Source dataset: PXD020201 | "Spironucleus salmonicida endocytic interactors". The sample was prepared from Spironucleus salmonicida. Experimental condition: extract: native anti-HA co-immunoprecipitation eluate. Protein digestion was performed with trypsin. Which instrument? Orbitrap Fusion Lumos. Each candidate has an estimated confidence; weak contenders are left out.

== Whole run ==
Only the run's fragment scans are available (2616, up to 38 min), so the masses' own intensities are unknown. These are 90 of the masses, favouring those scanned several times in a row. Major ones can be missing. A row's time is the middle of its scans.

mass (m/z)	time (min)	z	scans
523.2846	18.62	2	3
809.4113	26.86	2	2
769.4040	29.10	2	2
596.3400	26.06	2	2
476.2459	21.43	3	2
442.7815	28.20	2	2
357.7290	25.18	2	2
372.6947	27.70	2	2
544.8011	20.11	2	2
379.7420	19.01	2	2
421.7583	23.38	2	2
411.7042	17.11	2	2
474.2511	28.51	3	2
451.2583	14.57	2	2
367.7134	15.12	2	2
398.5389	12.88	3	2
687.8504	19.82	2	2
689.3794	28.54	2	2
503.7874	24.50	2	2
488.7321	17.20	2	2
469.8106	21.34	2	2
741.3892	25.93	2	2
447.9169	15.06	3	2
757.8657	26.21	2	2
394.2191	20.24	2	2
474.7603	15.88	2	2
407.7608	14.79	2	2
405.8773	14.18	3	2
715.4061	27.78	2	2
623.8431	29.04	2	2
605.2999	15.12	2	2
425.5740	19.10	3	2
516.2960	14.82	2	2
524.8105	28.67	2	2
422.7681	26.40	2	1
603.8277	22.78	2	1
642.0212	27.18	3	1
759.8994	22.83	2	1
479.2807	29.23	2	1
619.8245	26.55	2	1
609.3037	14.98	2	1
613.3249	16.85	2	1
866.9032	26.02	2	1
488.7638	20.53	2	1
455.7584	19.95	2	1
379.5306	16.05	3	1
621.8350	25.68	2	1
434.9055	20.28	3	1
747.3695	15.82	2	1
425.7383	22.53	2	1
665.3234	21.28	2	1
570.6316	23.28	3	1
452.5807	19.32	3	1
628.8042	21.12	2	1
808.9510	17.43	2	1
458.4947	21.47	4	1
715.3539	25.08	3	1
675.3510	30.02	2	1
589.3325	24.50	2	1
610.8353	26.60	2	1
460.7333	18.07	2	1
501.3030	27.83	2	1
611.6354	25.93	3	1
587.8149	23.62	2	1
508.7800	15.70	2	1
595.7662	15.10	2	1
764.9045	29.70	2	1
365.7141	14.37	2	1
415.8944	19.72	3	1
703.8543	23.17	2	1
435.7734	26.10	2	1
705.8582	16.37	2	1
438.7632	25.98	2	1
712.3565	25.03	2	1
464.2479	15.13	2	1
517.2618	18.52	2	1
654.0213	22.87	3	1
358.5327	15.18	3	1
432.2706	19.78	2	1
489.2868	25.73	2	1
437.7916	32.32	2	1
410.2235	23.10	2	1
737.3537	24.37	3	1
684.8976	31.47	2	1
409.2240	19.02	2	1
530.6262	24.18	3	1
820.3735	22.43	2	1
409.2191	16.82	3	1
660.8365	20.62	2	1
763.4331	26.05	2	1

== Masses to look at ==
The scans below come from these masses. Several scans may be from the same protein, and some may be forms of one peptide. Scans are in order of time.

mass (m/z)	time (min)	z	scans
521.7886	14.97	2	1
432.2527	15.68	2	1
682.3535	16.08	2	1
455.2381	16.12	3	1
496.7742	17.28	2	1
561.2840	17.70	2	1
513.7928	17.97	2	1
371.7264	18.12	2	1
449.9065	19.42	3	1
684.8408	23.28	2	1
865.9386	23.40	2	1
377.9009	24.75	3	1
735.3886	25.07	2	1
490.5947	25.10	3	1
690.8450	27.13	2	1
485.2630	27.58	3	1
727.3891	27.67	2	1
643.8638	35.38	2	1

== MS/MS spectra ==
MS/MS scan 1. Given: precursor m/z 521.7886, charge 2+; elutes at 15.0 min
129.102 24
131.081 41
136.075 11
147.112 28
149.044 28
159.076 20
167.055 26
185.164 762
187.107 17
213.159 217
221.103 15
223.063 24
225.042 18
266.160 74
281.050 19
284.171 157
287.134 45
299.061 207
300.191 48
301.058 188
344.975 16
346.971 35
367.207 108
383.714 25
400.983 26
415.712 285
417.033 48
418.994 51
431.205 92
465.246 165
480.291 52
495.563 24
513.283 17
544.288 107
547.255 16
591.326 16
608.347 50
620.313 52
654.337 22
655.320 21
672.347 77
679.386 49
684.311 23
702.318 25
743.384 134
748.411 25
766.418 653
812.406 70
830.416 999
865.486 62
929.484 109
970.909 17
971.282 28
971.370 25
Proposed peptide: IVSAQIM[Oxidation]HK, firm, 99%
Source protein: Acetyl-CoA synthetase (SS50377_17557, K7R1J6)
Annotated peaks: {"830.42": "y7", "185.16": "a2", "766.42": "y7-CH4SO", "415.71": "y7++", "213.16": "b2", "465.25": "y8++", "284.17": "y2", "743.38": "y6", "929.48": "y8", "367.21": "y3-CH4SO", "544.29": "y4", "431.21": "y3", "672.35": "y5", "266.16": "y2-H2O", "812.41": "y7-H2O", "865.49": "y8-CH4SO", "480.29": "y4-CH4SO", "608.35": "y5-CH4SO", "679.39": "y6-CH4SO", "300.19": "b3", "287.13": "internal SAQ", "131.08": "internal SA-CO", "147.11": "y1", "383.71": "y7-CH4SO++", "129.10": "y1-H2O", "655.32": "y5-NH3", "159.08": "internal SA", "187.11": "internal VS"}

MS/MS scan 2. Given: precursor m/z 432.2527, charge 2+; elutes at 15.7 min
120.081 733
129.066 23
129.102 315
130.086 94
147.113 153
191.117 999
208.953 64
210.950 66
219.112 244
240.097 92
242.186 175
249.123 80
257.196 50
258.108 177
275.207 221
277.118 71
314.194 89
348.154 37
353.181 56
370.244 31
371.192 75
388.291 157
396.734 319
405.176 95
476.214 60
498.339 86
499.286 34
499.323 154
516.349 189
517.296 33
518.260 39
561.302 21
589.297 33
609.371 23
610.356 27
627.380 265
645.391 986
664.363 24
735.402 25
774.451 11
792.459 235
Proposed peptide: AFEQLKK, firm, 99%
Source protein: Acetyl-CoA synthetase (SS50377_17557, K7R1J6)
Annotated peaks: {"191.12": "a2", "645.39": "y5", "120.08": "immonium F", "396.73": "y6++", "129.10": "y1-H2O", "627.38": "y5-H2O", "219.11": "b2", "792.46": "y6", "275.21": "y2", "516.35": "y4", "258.11": "internal EQ", "242.19": "internal LK", "388.29": "y3", "499.32": "y4-NH3", "147.11": "y1", "405.18": "internal FEQ", "130.09": "y1-NH3", "240.10": "internal EQ-H2O", "314.19": "y5-H2O++", "498.34": "y4-H2O", "249.12": "internal FE-CO", "371.19": "internal EQL", "277.12": "internal FE", "476.21": "b4", "353.18": "internal EQL-H2O", "257.20": "y2-H2O", "518.26": "internal FEQL", "348.15": "b3", "499.29": "internal EQLK", "589.30": "b5", "370.24": "internal QLK", "561.30": "a5", "774.45": "y6-H2O"}

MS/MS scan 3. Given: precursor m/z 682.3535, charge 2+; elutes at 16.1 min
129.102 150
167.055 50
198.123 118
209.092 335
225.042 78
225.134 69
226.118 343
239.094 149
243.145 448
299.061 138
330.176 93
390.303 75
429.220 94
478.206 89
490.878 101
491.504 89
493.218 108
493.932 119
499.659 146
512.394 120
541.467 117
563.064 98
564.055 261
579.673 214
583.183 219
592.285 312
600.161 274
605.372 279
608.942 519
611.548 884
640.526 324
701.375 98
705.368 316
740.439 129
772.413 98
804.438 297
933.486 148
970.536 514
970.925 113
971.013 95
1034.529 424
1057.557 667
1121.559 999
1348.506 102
Proposed peptide: NKSTEVIVGM[Oxidation]NR, firm, 99%
Source protein: Acetyl-CoA synthetase (SS50377_17557, K7R1J6)
Annotated peaks: {"1121.56": "y10", "1057.56": "y10-CH4SO", "970.54": "y9-CH4SO", "243.15": "b2", "1034.53": "y9", "226.12": "b2-NH3", "705.37": "y6", "592.29": "y5", "804.44": "y7", "933.49": "y8", "740.44": "y7-CH4SO", "493.22": "y4", "772.41": "b7", "429.22": "y4-CH4SO", "330.18": "b3", "225.13": "b2-H2O"}

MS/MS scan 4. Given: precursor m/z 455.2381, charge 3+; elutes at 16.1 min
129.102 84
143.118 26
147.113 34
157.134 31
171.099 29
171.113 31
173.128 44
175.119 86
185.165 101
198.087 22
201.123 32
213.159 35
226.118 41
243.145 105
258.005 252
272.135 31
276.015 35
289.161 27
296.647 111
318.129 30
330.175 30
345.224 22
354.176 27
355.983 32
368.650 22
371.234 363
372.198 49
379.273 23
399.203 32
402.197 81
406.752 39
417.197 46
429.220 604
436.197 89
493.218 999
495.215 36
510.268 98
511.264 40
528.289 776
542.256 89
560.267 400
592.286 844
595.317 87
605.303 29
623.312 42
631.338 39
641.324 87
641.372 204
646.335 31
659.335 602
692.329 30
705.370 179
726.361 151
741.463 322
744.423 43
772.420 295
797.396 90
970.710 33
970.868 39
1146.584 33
The same neutral mass as scan 3, in a different charge state and at about the same time. The peaks in common include scan 3's b2, b3, b7, y4, y5 and y6.
Proposed peptide: NKSTEVIVGM[Oxidation]NR, firm, 99%
Source protein: Acetyl-CoA synthetase (SS50377_17557, K7R1J6)
Annotated peaks: {"493.22": "y4", "592.29": "y5", "528.29": "y5-CH4SO", "429.22": "y4-CH4SO", "659.34": "b6", "560.27": "b5", "772.42": "b7", "641.37": "y6-CH4SO", "705.37": "y6", "296.65": "y5++", "243.15": "b2", "185.17": "internal VI-CO", "436.20": "y3", "542.26": "b5-H2O", "641.32": "b6-H2O", "175.12": "y1", "372.20": "y3-CH4SO", "417.20": "internal STEV", "744.42": "a7", "226.12": "b2-NH3", "631.34": "a6", "213.16": "internal VI", "272.14": "y2-NH3", "330.18": "b3", "318.13": "internal STE", "289.16": "y2"}

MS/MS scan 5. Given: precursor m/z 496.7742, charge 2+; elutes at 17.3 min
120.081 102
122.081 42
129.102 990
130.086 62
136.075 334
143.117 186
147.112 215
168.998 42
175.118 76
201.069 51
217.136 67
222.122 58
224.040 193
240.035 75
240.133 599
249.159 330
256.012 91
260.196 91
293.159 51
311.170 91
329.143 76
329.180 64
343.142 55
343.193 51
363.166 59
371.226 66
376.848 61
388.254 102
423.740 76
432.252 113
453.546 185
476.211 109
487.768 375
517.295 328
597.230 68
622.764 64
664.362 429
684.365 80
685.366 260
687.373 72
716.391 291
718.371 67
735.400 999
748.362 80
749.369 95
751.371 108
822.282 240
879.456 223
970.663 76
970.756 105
Proposed peptide: EKAFEQLK, tentative, 50%; alternatively EKAFEQIK, tentative, 50%
Mass alone cannot separate the I and L versions.
Source protein: Acetyl-CoA synthetase (SS50377_17557, K7R1J6)
Annotated peaks (top candidate): {"735.40": "y6", "129.10": "y1-H2O", "240.13": "b2-H2O", "664.36": "y5", "487.77": "precursor-H2O++", "517.30": "y4", "147.11": "y1", "432.25": "y7++", "476.21": "internal AFEQ", "120.08": "immonium F", "388.25": "y3", "311.17": "b3-H2O", "260.20": "y2", "423.74": "y7-NH3++", "718.37": "y6-NH3", "371.23": "y3-NH3", "329.18": "b3", "130.09": "y1-NH3"}

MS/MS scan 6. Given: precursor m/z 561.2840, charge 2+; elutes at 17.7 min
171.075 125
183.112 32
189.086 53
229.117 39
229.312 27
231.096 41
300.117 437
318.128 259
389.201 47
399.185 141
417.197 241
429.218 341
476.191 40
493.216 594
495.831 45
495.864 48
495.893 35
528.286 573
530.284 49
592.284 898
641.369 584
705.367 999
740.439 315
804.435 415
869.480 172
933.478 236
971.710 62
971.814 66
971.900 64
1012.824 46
Relative to scan 3, the neutral mass is about 242.14 Da lighter. Recurring here: that scan's y4, y5, y6, y7 and y8. Shifted by that mass: that scan's b7 to 530.28 (b5 here).
Proposed peptide: STEVIVGM[Oxidation]NR, firm, 99%
Source protein: Acetyl-CoA synthetase (SS50377_17557, K7R1J6)
Annotated peaks: {"705.37": "y6", "592.28": "y5", "493.22": "y4", "641.37": "y6-CH4SO", "528.29": "y5-CH4SO", "300.12": "b3-H2O", "804.44": "y7", "429.22": "y4-CH4SO", "740.44": "y7-CH4SO", "318.13": "b3", "417.20": "b4", "933.48": "y8", "869.48": "y8-CH4SO", "399.19": "b4-H2O", "171.08": "b2-H2O", "189.09": "b2", "530.28": "b5", "389.20": "a4", "231.10": "internal TE", "476.19": "y4-NH3", "229.12": "internal EV"}

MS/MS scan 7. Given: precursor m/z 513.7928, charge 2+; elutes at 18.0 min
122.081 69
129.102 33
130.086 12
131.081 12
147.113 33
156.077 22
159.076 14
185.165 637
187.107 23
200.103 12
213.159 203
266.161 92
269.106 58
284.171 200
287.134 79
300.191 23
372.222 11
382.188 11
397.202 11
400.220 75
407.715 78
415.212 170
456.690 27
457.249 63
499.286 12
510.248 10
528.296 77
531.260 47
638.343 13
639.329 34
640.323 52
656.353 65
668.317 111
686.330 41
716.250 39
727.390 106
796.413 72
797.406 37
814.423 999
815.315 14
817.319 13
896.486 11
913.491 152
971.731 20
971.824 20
Compared with scan 1, the neutral mass is about 15.99 Da lighter. Shared peaks include that scan's b2, b3, y1 and y2. Moved by the same mass: scan 1's y3 to 415.21, y4 to 528.30, y5 to 656.35, y6 to 727.39, y7 to 814.42.
Proposed peptide: IVSAQIMHK, firm, 99%
Source protein: Acetyl-CoA synthetase (SS50377_17557, K7R1J6)
Annotated peaks: {"814.42": "y7", "185.17": "a2", "213.16": "b2", "284.17": "y2", "415.21": "y3", "913.49": "y8", "727.39": "y6", "266.16": "y2-H2O", "287.13": "internal SAQ", "407.72": "y7++", "528.30": "y4", "400.22": "internal SAQI", "796.41": "y7-H2O", "656.35": "y5", "457.25": "y8++", "269.11": "internal MH", "639.33": "y5-NH3", "147.11": "y1", "129.10": "y1-H2O", "300.19": "b3", "187.11": "internal VS", "159.08": "internal SA", "131.08": "internal SA-CO", "130.09": "y1-NH3", "200.10": "internal AQ", "499.29": "b5", "397.20": "y3-H2O", "382.19": "internal IMH", "510.25": "internal QIMH"}

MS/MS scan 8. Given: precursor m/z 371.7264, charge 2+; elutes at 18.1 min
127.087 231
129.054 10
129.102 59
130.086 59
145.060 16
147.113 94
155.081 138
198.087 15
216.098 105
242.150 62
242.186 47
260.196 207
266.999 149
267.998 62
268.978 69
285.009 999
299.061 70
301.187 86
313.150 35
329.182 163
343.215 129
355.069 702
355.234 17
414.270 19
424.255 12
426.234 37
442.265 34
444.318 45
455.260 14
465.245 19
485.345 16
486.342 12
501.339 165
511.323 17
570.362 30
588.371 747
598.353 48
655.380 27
Proposed peptide: GPSGAILK, firm, 98%
Source protein: Acetyl-CoA synthetase (SS50377_17557, K7R1J6)
Annotated peaks: {"588.37": "y6", "127.09": "a2", "260.20": "y2", "501.34": "y5", "329.18": "internal SGAI", "155.08": "b2", "343.22": "y7++", "216.10": "internal SGA", "147.11": "y1", "242.15": "internal GAI", "129.10": "y1-H2O", "130.09": "y1-NH3", "242.19": "y2-H2O", "444.32": "y4", "426.23": "internal PSGAI", "313.15": "internal PSGA", "570.36": "y6-H2O", "465.25": "b6-H2O", "355.23": "internal GAIL", "198.09": "internal SGA-H2O"}

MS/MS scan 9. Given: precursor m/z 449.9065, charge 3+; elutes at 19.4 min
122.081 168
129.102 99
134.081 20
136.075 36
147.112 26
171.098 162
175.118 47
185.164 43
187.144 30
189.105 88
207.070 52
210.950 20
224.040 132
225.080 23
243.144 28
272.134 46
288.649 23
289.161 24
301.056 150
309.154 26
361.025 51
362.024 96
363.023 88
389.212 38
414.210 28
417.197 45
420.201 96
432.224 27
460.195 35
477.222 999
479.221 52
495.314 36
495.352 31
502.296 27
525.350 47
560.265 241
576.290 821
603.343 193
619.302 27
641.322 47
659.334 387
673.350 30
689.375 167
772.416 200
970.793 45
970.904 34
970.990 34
Compared with scan 3, the neutral mass is about 15.99 Da lighter. The peaks in common include that scan's b2 and b7. Shifted by that mass: that scan's y4 to 477.22, y5 to 576.29, y6 to 689.38.
Proposed peptide: NKSTEVIVGMNR, firm, 99%
Source protein: Acetyl-CoA synthetase (SS50377_17557, K7R1J6)
Annotated peaks: {"477.22": "y4", "576.29": "y5", "659.33": "b6", "560.27": "b5", "772.42": "b7", "689.38": "y6", "420.20": "y3", "175.12": "y1", "641.32": "b6-H2O", "272.13": "y2-NH3", "417.20": "internal STEV", "460.20": "y4-NH3", "243.14": "b2", "289.16": "y2", "288.65": "y5++"}

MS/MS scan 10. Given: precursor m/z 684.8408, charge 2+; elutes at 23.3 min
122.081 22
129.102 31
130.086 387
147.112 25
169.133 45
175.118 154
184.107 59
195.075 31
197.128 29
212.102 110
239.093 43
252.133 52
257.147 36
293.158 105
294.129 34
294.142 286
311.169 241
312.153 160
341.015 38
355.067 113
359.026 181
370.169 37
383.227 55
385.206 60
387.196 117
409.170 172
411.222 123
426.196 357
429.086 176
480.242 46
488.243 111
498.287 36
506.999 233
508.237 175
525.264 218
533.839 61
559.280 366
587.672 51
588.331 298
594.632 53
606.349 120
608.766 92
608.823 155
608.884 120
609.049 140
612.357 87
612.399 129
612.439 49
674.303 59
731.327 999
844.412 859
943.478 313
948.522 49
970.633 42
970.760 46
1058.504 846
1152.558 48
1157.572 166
Proposed peptide: NPVDVIGDATPDR, firm, 99%
Source protein: Acetyl-CoA synthetase (SS50377_17557, K7R1J6)
Annotated peaks: {"731.33": "y7", "844.41": "y8", "1058.50": "y10", "559.28": "y5", "426.20": "b4", "943.48": "y9", "294.14": "b3-NH3", "311.17": "b3", "525.26": "b5", "508.24": "b5-NH3", "409.17": "b4-NH3", "1157.57": "y11", "312.15": "internal PVD", "175.12": "y1", "411.22": "internal PVDV", "387.20": "y3", "488.24": "y4", "212.10": "b2", "293.16": "b3-H2O", "385.21": "internal DVIG", "674.30": "y6", "184.11": "a2", "169.13": "internal PV-CO", "370.17": "y3-NH3", "195.08": "b2-NH3", "197.13": "internal PV"}

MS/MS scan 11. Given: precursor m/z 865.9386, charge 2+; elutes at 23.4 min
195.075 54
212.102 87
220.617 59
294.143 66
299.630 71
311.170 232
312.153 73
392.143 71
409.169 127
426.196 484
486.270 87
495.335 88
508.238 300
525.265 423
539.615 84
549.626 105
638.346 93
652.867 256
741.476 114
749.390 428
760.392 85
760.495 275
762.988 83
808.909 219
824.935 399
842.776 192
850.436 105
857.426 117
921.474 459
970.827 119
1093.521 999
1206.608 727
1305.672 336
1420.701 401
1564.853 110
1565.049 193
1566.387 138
Against scan 10, the neutral mass is about 362.20 Da heavier. Shared peaks include scan 10's b2, b3, b4 and b5. Shifted by that mass: that scan's y3 to 749.39 (y6 here), y4 to 850.44 (y7 here), y5 to 921.47 (y8 here), y7 to 1093.52 (y10 here), y8 to 1206.61 (y11 here).
Proposed peptide: NPVDVIGDATPDRYAK, firm, 99%
Source protein: Acetyl-CoA synthetase (SS50377_17557, K7R1J6)
Annotated peaks: {"1093.52": "y10", "1206.61": "y11", "426.20": "b4", "921.47": "y8", "749.39": "y6", "525.27": "b5", "1420.70": "y13", "1305.67": "y12", "508.24": "b5-NH3", "311.17": "b3", "808.91": "y15++", "409.17": "b4-NH3", "857.43": "precursor-NH3++", "850.44": "y7", "638.35": "b6", "212.10": "b2", "760.39": "y14++", "312.15": "internal PVD", "294.14": "b3-NH3", "195.08": "b2-NH3"}

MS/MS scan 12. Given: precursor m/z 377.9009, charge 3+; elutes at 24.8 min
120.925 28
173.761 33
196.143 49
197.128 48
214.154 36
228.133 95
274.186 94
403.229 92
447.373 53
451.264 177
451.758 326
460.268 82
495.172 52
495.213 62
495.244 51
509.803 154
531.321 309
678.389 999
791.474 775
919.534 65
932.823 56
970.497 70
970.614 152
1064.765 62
Proposed peptide: IVQIFKEVR, firm, 99%
Source protein: Acetyl-CoA synthetase (SS50377_17557, K7R1J6)
Annotated peaks: {"678.39": "y5", "791.47": "y6", "451.76": "y7-NH3++", "531.32": "y4", "451.26": "y7-H2O++", "509.80": "y8++", "228.13": "internal VQ", "274.19": "y2", "403.23": "y3", "460.27": "y7++", "919.53": "y7"}

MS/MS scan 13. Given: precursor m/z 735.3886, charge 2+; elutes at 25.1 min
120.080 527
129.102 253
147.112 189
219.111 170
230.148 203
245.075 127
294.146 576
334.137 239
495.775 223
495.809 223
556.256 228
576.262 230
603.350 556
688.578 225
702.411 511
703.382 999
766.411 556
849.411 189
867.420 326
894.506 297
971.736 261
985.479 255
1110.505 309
Proposed peptide: FADELKYPIVM[Oxidation]K, firm, 99%
Source protein: Acetyl-CoA synthetase (SS50377_17557, K7R1J6)
Annotated peaks: {"703.38": "precursor-CH4SO++", "294.15": "y2", "603.35": "y5", "766.41": "y6", "120.08": "immonium F", "702.41": "y6-CH4SO", "867.42": "b7", "894.51": "y7", "129.10": "y1-H2O", "334.14": "b3", "576.26": "b5", "230.15": "y2-CH4SO", "147.11": "y1", "849.41": "b7-H2O", "219.11": "b2", "245.08": "internal DE"}

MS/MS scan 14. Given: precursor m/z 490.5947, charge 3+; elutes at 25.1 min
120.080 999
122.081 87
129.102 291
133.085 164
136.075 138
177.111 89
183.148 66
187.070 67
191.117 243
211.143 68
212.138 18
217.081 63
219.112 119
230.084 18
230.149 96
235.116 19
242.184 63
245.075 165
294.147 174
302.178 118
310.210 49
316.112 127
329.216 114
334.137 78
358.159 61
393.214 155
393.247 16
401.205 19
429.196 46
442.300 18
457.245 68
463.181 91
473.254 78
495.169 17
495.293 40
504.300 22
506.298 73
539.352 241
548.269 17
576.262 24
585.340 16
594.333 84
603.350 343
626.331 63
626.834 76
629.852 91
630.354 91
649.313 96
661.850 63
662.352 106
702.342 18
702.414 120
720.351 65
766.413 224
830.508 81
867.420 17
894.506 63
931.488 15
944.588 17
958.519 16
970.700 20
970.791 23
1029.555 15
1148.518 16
Same neutral mass as scan 13, at another charge and at about the same time. The peaks in common include that scan's b2, b3, b5, b7, y2, y5, y6 and y7.
Proposed peptide: FADELKYPIVM[Oxidation]K, firm, 99%
Source protein: Acetyl-CoA synthetase (SS50377_17557, K7R1J6)
Annotated peaks: {"120.08": "immonium F", "603.35": "y5", "129.10": "y1-H2O", "191.12": "a2", "539.35": "y5-CH4SO", "766.41": "y6", "294.15": "y2", "245.08": "internal DE", "393.21": "y3", "136.08": "immonium Y", "316.11": "internal ADE", "702.41": "y6-CH4SO", "219.11": "b2", "302.18": "y5++", "329.22": "y3-CH4SO", "230.15": "y2-CH4SO", "630.35": "y11-CH4SO++ 13C", "463.18": "b4", "629.85": "y11-CH4SO++", "594.33": "y10-CH4SO++", "830.51": "y7-CH4SO", "334.14": "b3", "626.83": "y10++ 13C", "506.30": "y4", "457.25": "internal PIVM[Oxidation]", "211.14": "internal PI", "187.07": "internal AD", "183.15": "internal PI-CO", "661.85": "y11++", "894.51": "y7", "626.33": "y10++", "217.08": "internal DE-CO", "242.18": "internal LK", "358.16": "internal DEL", "310.21": "internal PIV", "429.20": "internal ADEL", "576.26": "b5", "504.30": "y8++", "442.30": "y4-CH4SO", "548.27": "a5", "867.42": "b7"}

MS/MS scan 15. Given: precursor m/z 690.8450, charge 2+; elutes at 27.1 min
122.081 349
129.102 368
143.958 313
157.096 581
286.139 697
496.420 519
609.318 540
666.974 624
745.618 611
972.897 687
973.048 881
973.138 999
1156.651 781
Proposed peptide: GVEVQQMVDFTK, good, 90%
Source protein: Acetyl-CoA synthetase (SS50377_17557, K7R1J6)
Annotated peaks: {"286.14": "b3", "157.10": "b2", "609.32": "y5", "129.10": "a2"}

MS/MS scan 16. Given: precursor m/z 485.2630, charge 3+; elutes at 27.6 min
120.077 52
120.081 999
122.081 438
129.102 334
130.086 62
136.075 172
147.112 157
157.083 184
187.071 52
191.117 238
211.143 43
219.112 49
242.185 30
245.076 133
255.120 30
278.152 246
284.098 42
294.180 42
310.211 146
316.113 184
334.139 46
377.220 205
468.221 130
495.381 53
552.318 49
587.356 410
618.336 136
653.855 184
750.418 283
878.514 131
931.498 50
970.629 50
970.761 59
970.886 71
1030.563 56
Against scan 14, this peptide measures about 16.00 Da lighter. Recurring here: scan 14's b2 and b3. Moved by the same mass, divided by the ion's charge: scan 14's y2 to 278.15, y3 to 377.22, y5 to 587.36, y5++ to 294.18, y6 to 750.42.
Proposed peptide: FADELKYPIVMK, firm, 99%
Source protein: Acetyl-CoA synthetase (SS50377_17557, K7R1J6)
Annotated peaks: {"120.08": "immonium F", "587.36": "y5", "129.10": "y1-H2O", "750.42": "y6", "278.15": "y2", "191.12": "a2", "377.22": "y3", "653.86": "y11++", "316.11": "internal ADE", "136.08": "immonium Y", "147.11": "y1", "310.21": "internal PIV", "618.34": "y10++", "245.08": "internal DE", "878.51": "y7", "130.09": "y1-NH3", "187.07": "internal AD", "219.11": "b2", "334.14": "b3", "211.14": "internal PI", "294.18": "y5++", "242.19": "internal LK"}

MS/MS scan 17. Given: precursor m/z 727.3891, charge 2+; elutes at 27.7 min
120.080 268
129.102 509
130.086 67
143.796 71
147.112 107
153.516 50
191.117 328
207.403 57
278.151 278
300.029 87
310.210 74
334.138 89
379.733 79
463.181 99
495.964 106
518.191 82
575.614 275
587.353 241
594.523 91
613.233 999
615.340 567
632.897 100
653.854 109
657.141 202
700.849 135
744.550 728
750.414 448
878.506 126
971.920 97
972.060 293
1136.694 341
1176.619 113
The same neutral mass as scan 16, in a different charge state and at about the same time. Shared peaks include scan 16's b3, y1, y2, y5, y6, y7 and y11++.
Proposed peptide: FADELKYPIVMK, firm, 99%
Source protein: Acetyl-CoA synthetase (SS50377_17557, K7R1J6)
Annotated peaks: {"129.10": "y1-H2O", "750.41": "y6", "191.12": "a2", "278.15": "y2", "120.08": "immonium F", "587.35": "y5", "878.51": "y7", "1176.62": "b10", "653.85": "y11++", "147.11": "y1", "463.18": "b4", "334.14": "b3", "310.21": "internal PIV", "130.09": "y1-NH3"}

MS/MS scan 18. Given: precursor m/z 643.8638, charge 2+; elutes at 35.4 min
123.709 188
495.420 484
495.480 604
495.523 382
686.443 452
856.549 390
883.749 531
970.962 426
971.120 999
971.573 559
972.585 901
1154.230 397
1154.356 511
Proposed peptide: SDIDGLVDILVK, good, 90%
Source protein: Acetyl-CoA synthetase (SS50377_17557, K7R1J6)
Annotated peaks: {"971.57": "y9", "686.44": "y6", "856.55": "y8"}

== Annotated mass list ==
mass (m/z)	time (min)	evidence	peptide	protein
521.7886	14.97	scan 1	IVSAQIM[Oxidation]HK	Acetyl-CoA synthetase (K7R1J6)
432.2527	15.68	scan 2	AFEQLKK	Acetyl-CoA synthetase (K7R1J6)
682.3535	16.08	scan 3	NKSTEVIVGM[Oxidation]NR	Acetyl-CoA synthetase (K7R1J6)
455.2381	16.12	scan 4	NKSTEVIVGM[Oxidation]NR	Acetyl-CoA synthetase (K7R1J6)
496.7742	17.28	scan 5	EKAFEQLK (I or L uncertain)	Acetyl-CoA synthetase (K7R1J6)
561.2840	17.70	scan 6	STEVIVGM[Oxidation]NR	Acetyl-CoA synthetase (K7R1J6)
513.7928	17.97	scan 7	IVSAQIMHK	Acetyl-CoA synthetase (K7R1J6)
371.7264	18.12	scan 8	GPSGAILK	Acetyl-CoA synthetase (K7R1J6)
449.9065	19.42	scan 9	NKSTEVIVGMNR	Acetyl-CoA synthetase (K7R1J6)
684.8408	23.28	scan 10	NPVDVIGDATPDR	Acetyl-CoA synthetase (K7R1J6)
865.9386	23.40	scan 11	NPVDVIGDATPDRYAK	Acetyl-CoA synthetase (K7R1J6)
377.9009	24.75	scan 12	IVQIFKEVR	Acetyl-CoA synthetase (K7R1J6)
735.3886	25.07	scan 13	FADELKYPIVM[Oxidation]K	Acetyl-CoA synthetase (K7R1J6)
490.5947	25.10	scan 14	FADELKYPIVM[Oxidation]K	Acetyl-CoA synthetase (K7R1J6)
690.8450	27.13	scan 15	GVEVQQMVDFTK	Acetyl-CoA synthetase (K7R1J6)
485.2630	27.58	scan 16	FADELKYPIVMK	Acetyl-CoA synthetase (K7R1J6)
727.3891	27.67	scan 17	FADELKYPIVMK	Acetyl-CoA synthetase (K7R1J6)
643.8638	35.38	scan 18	SDIDGLVDILVK	Acetyl-CoA synthetase (K7R1J6)

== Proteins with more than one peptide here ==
- Scans 1, 2, 3, 4, 5, 6, 7, 8, 9, 10, 11, 12, 13, 14, 15, 16, 17 and 18: 12 peptides of Acetyl-CoA synthetase (SS50377_17557, K7R1J6). These scans cover residues 351-366, 480-488, 526-546, 577-596, 598-609, 643-651 and 667-678 of its 713 residues.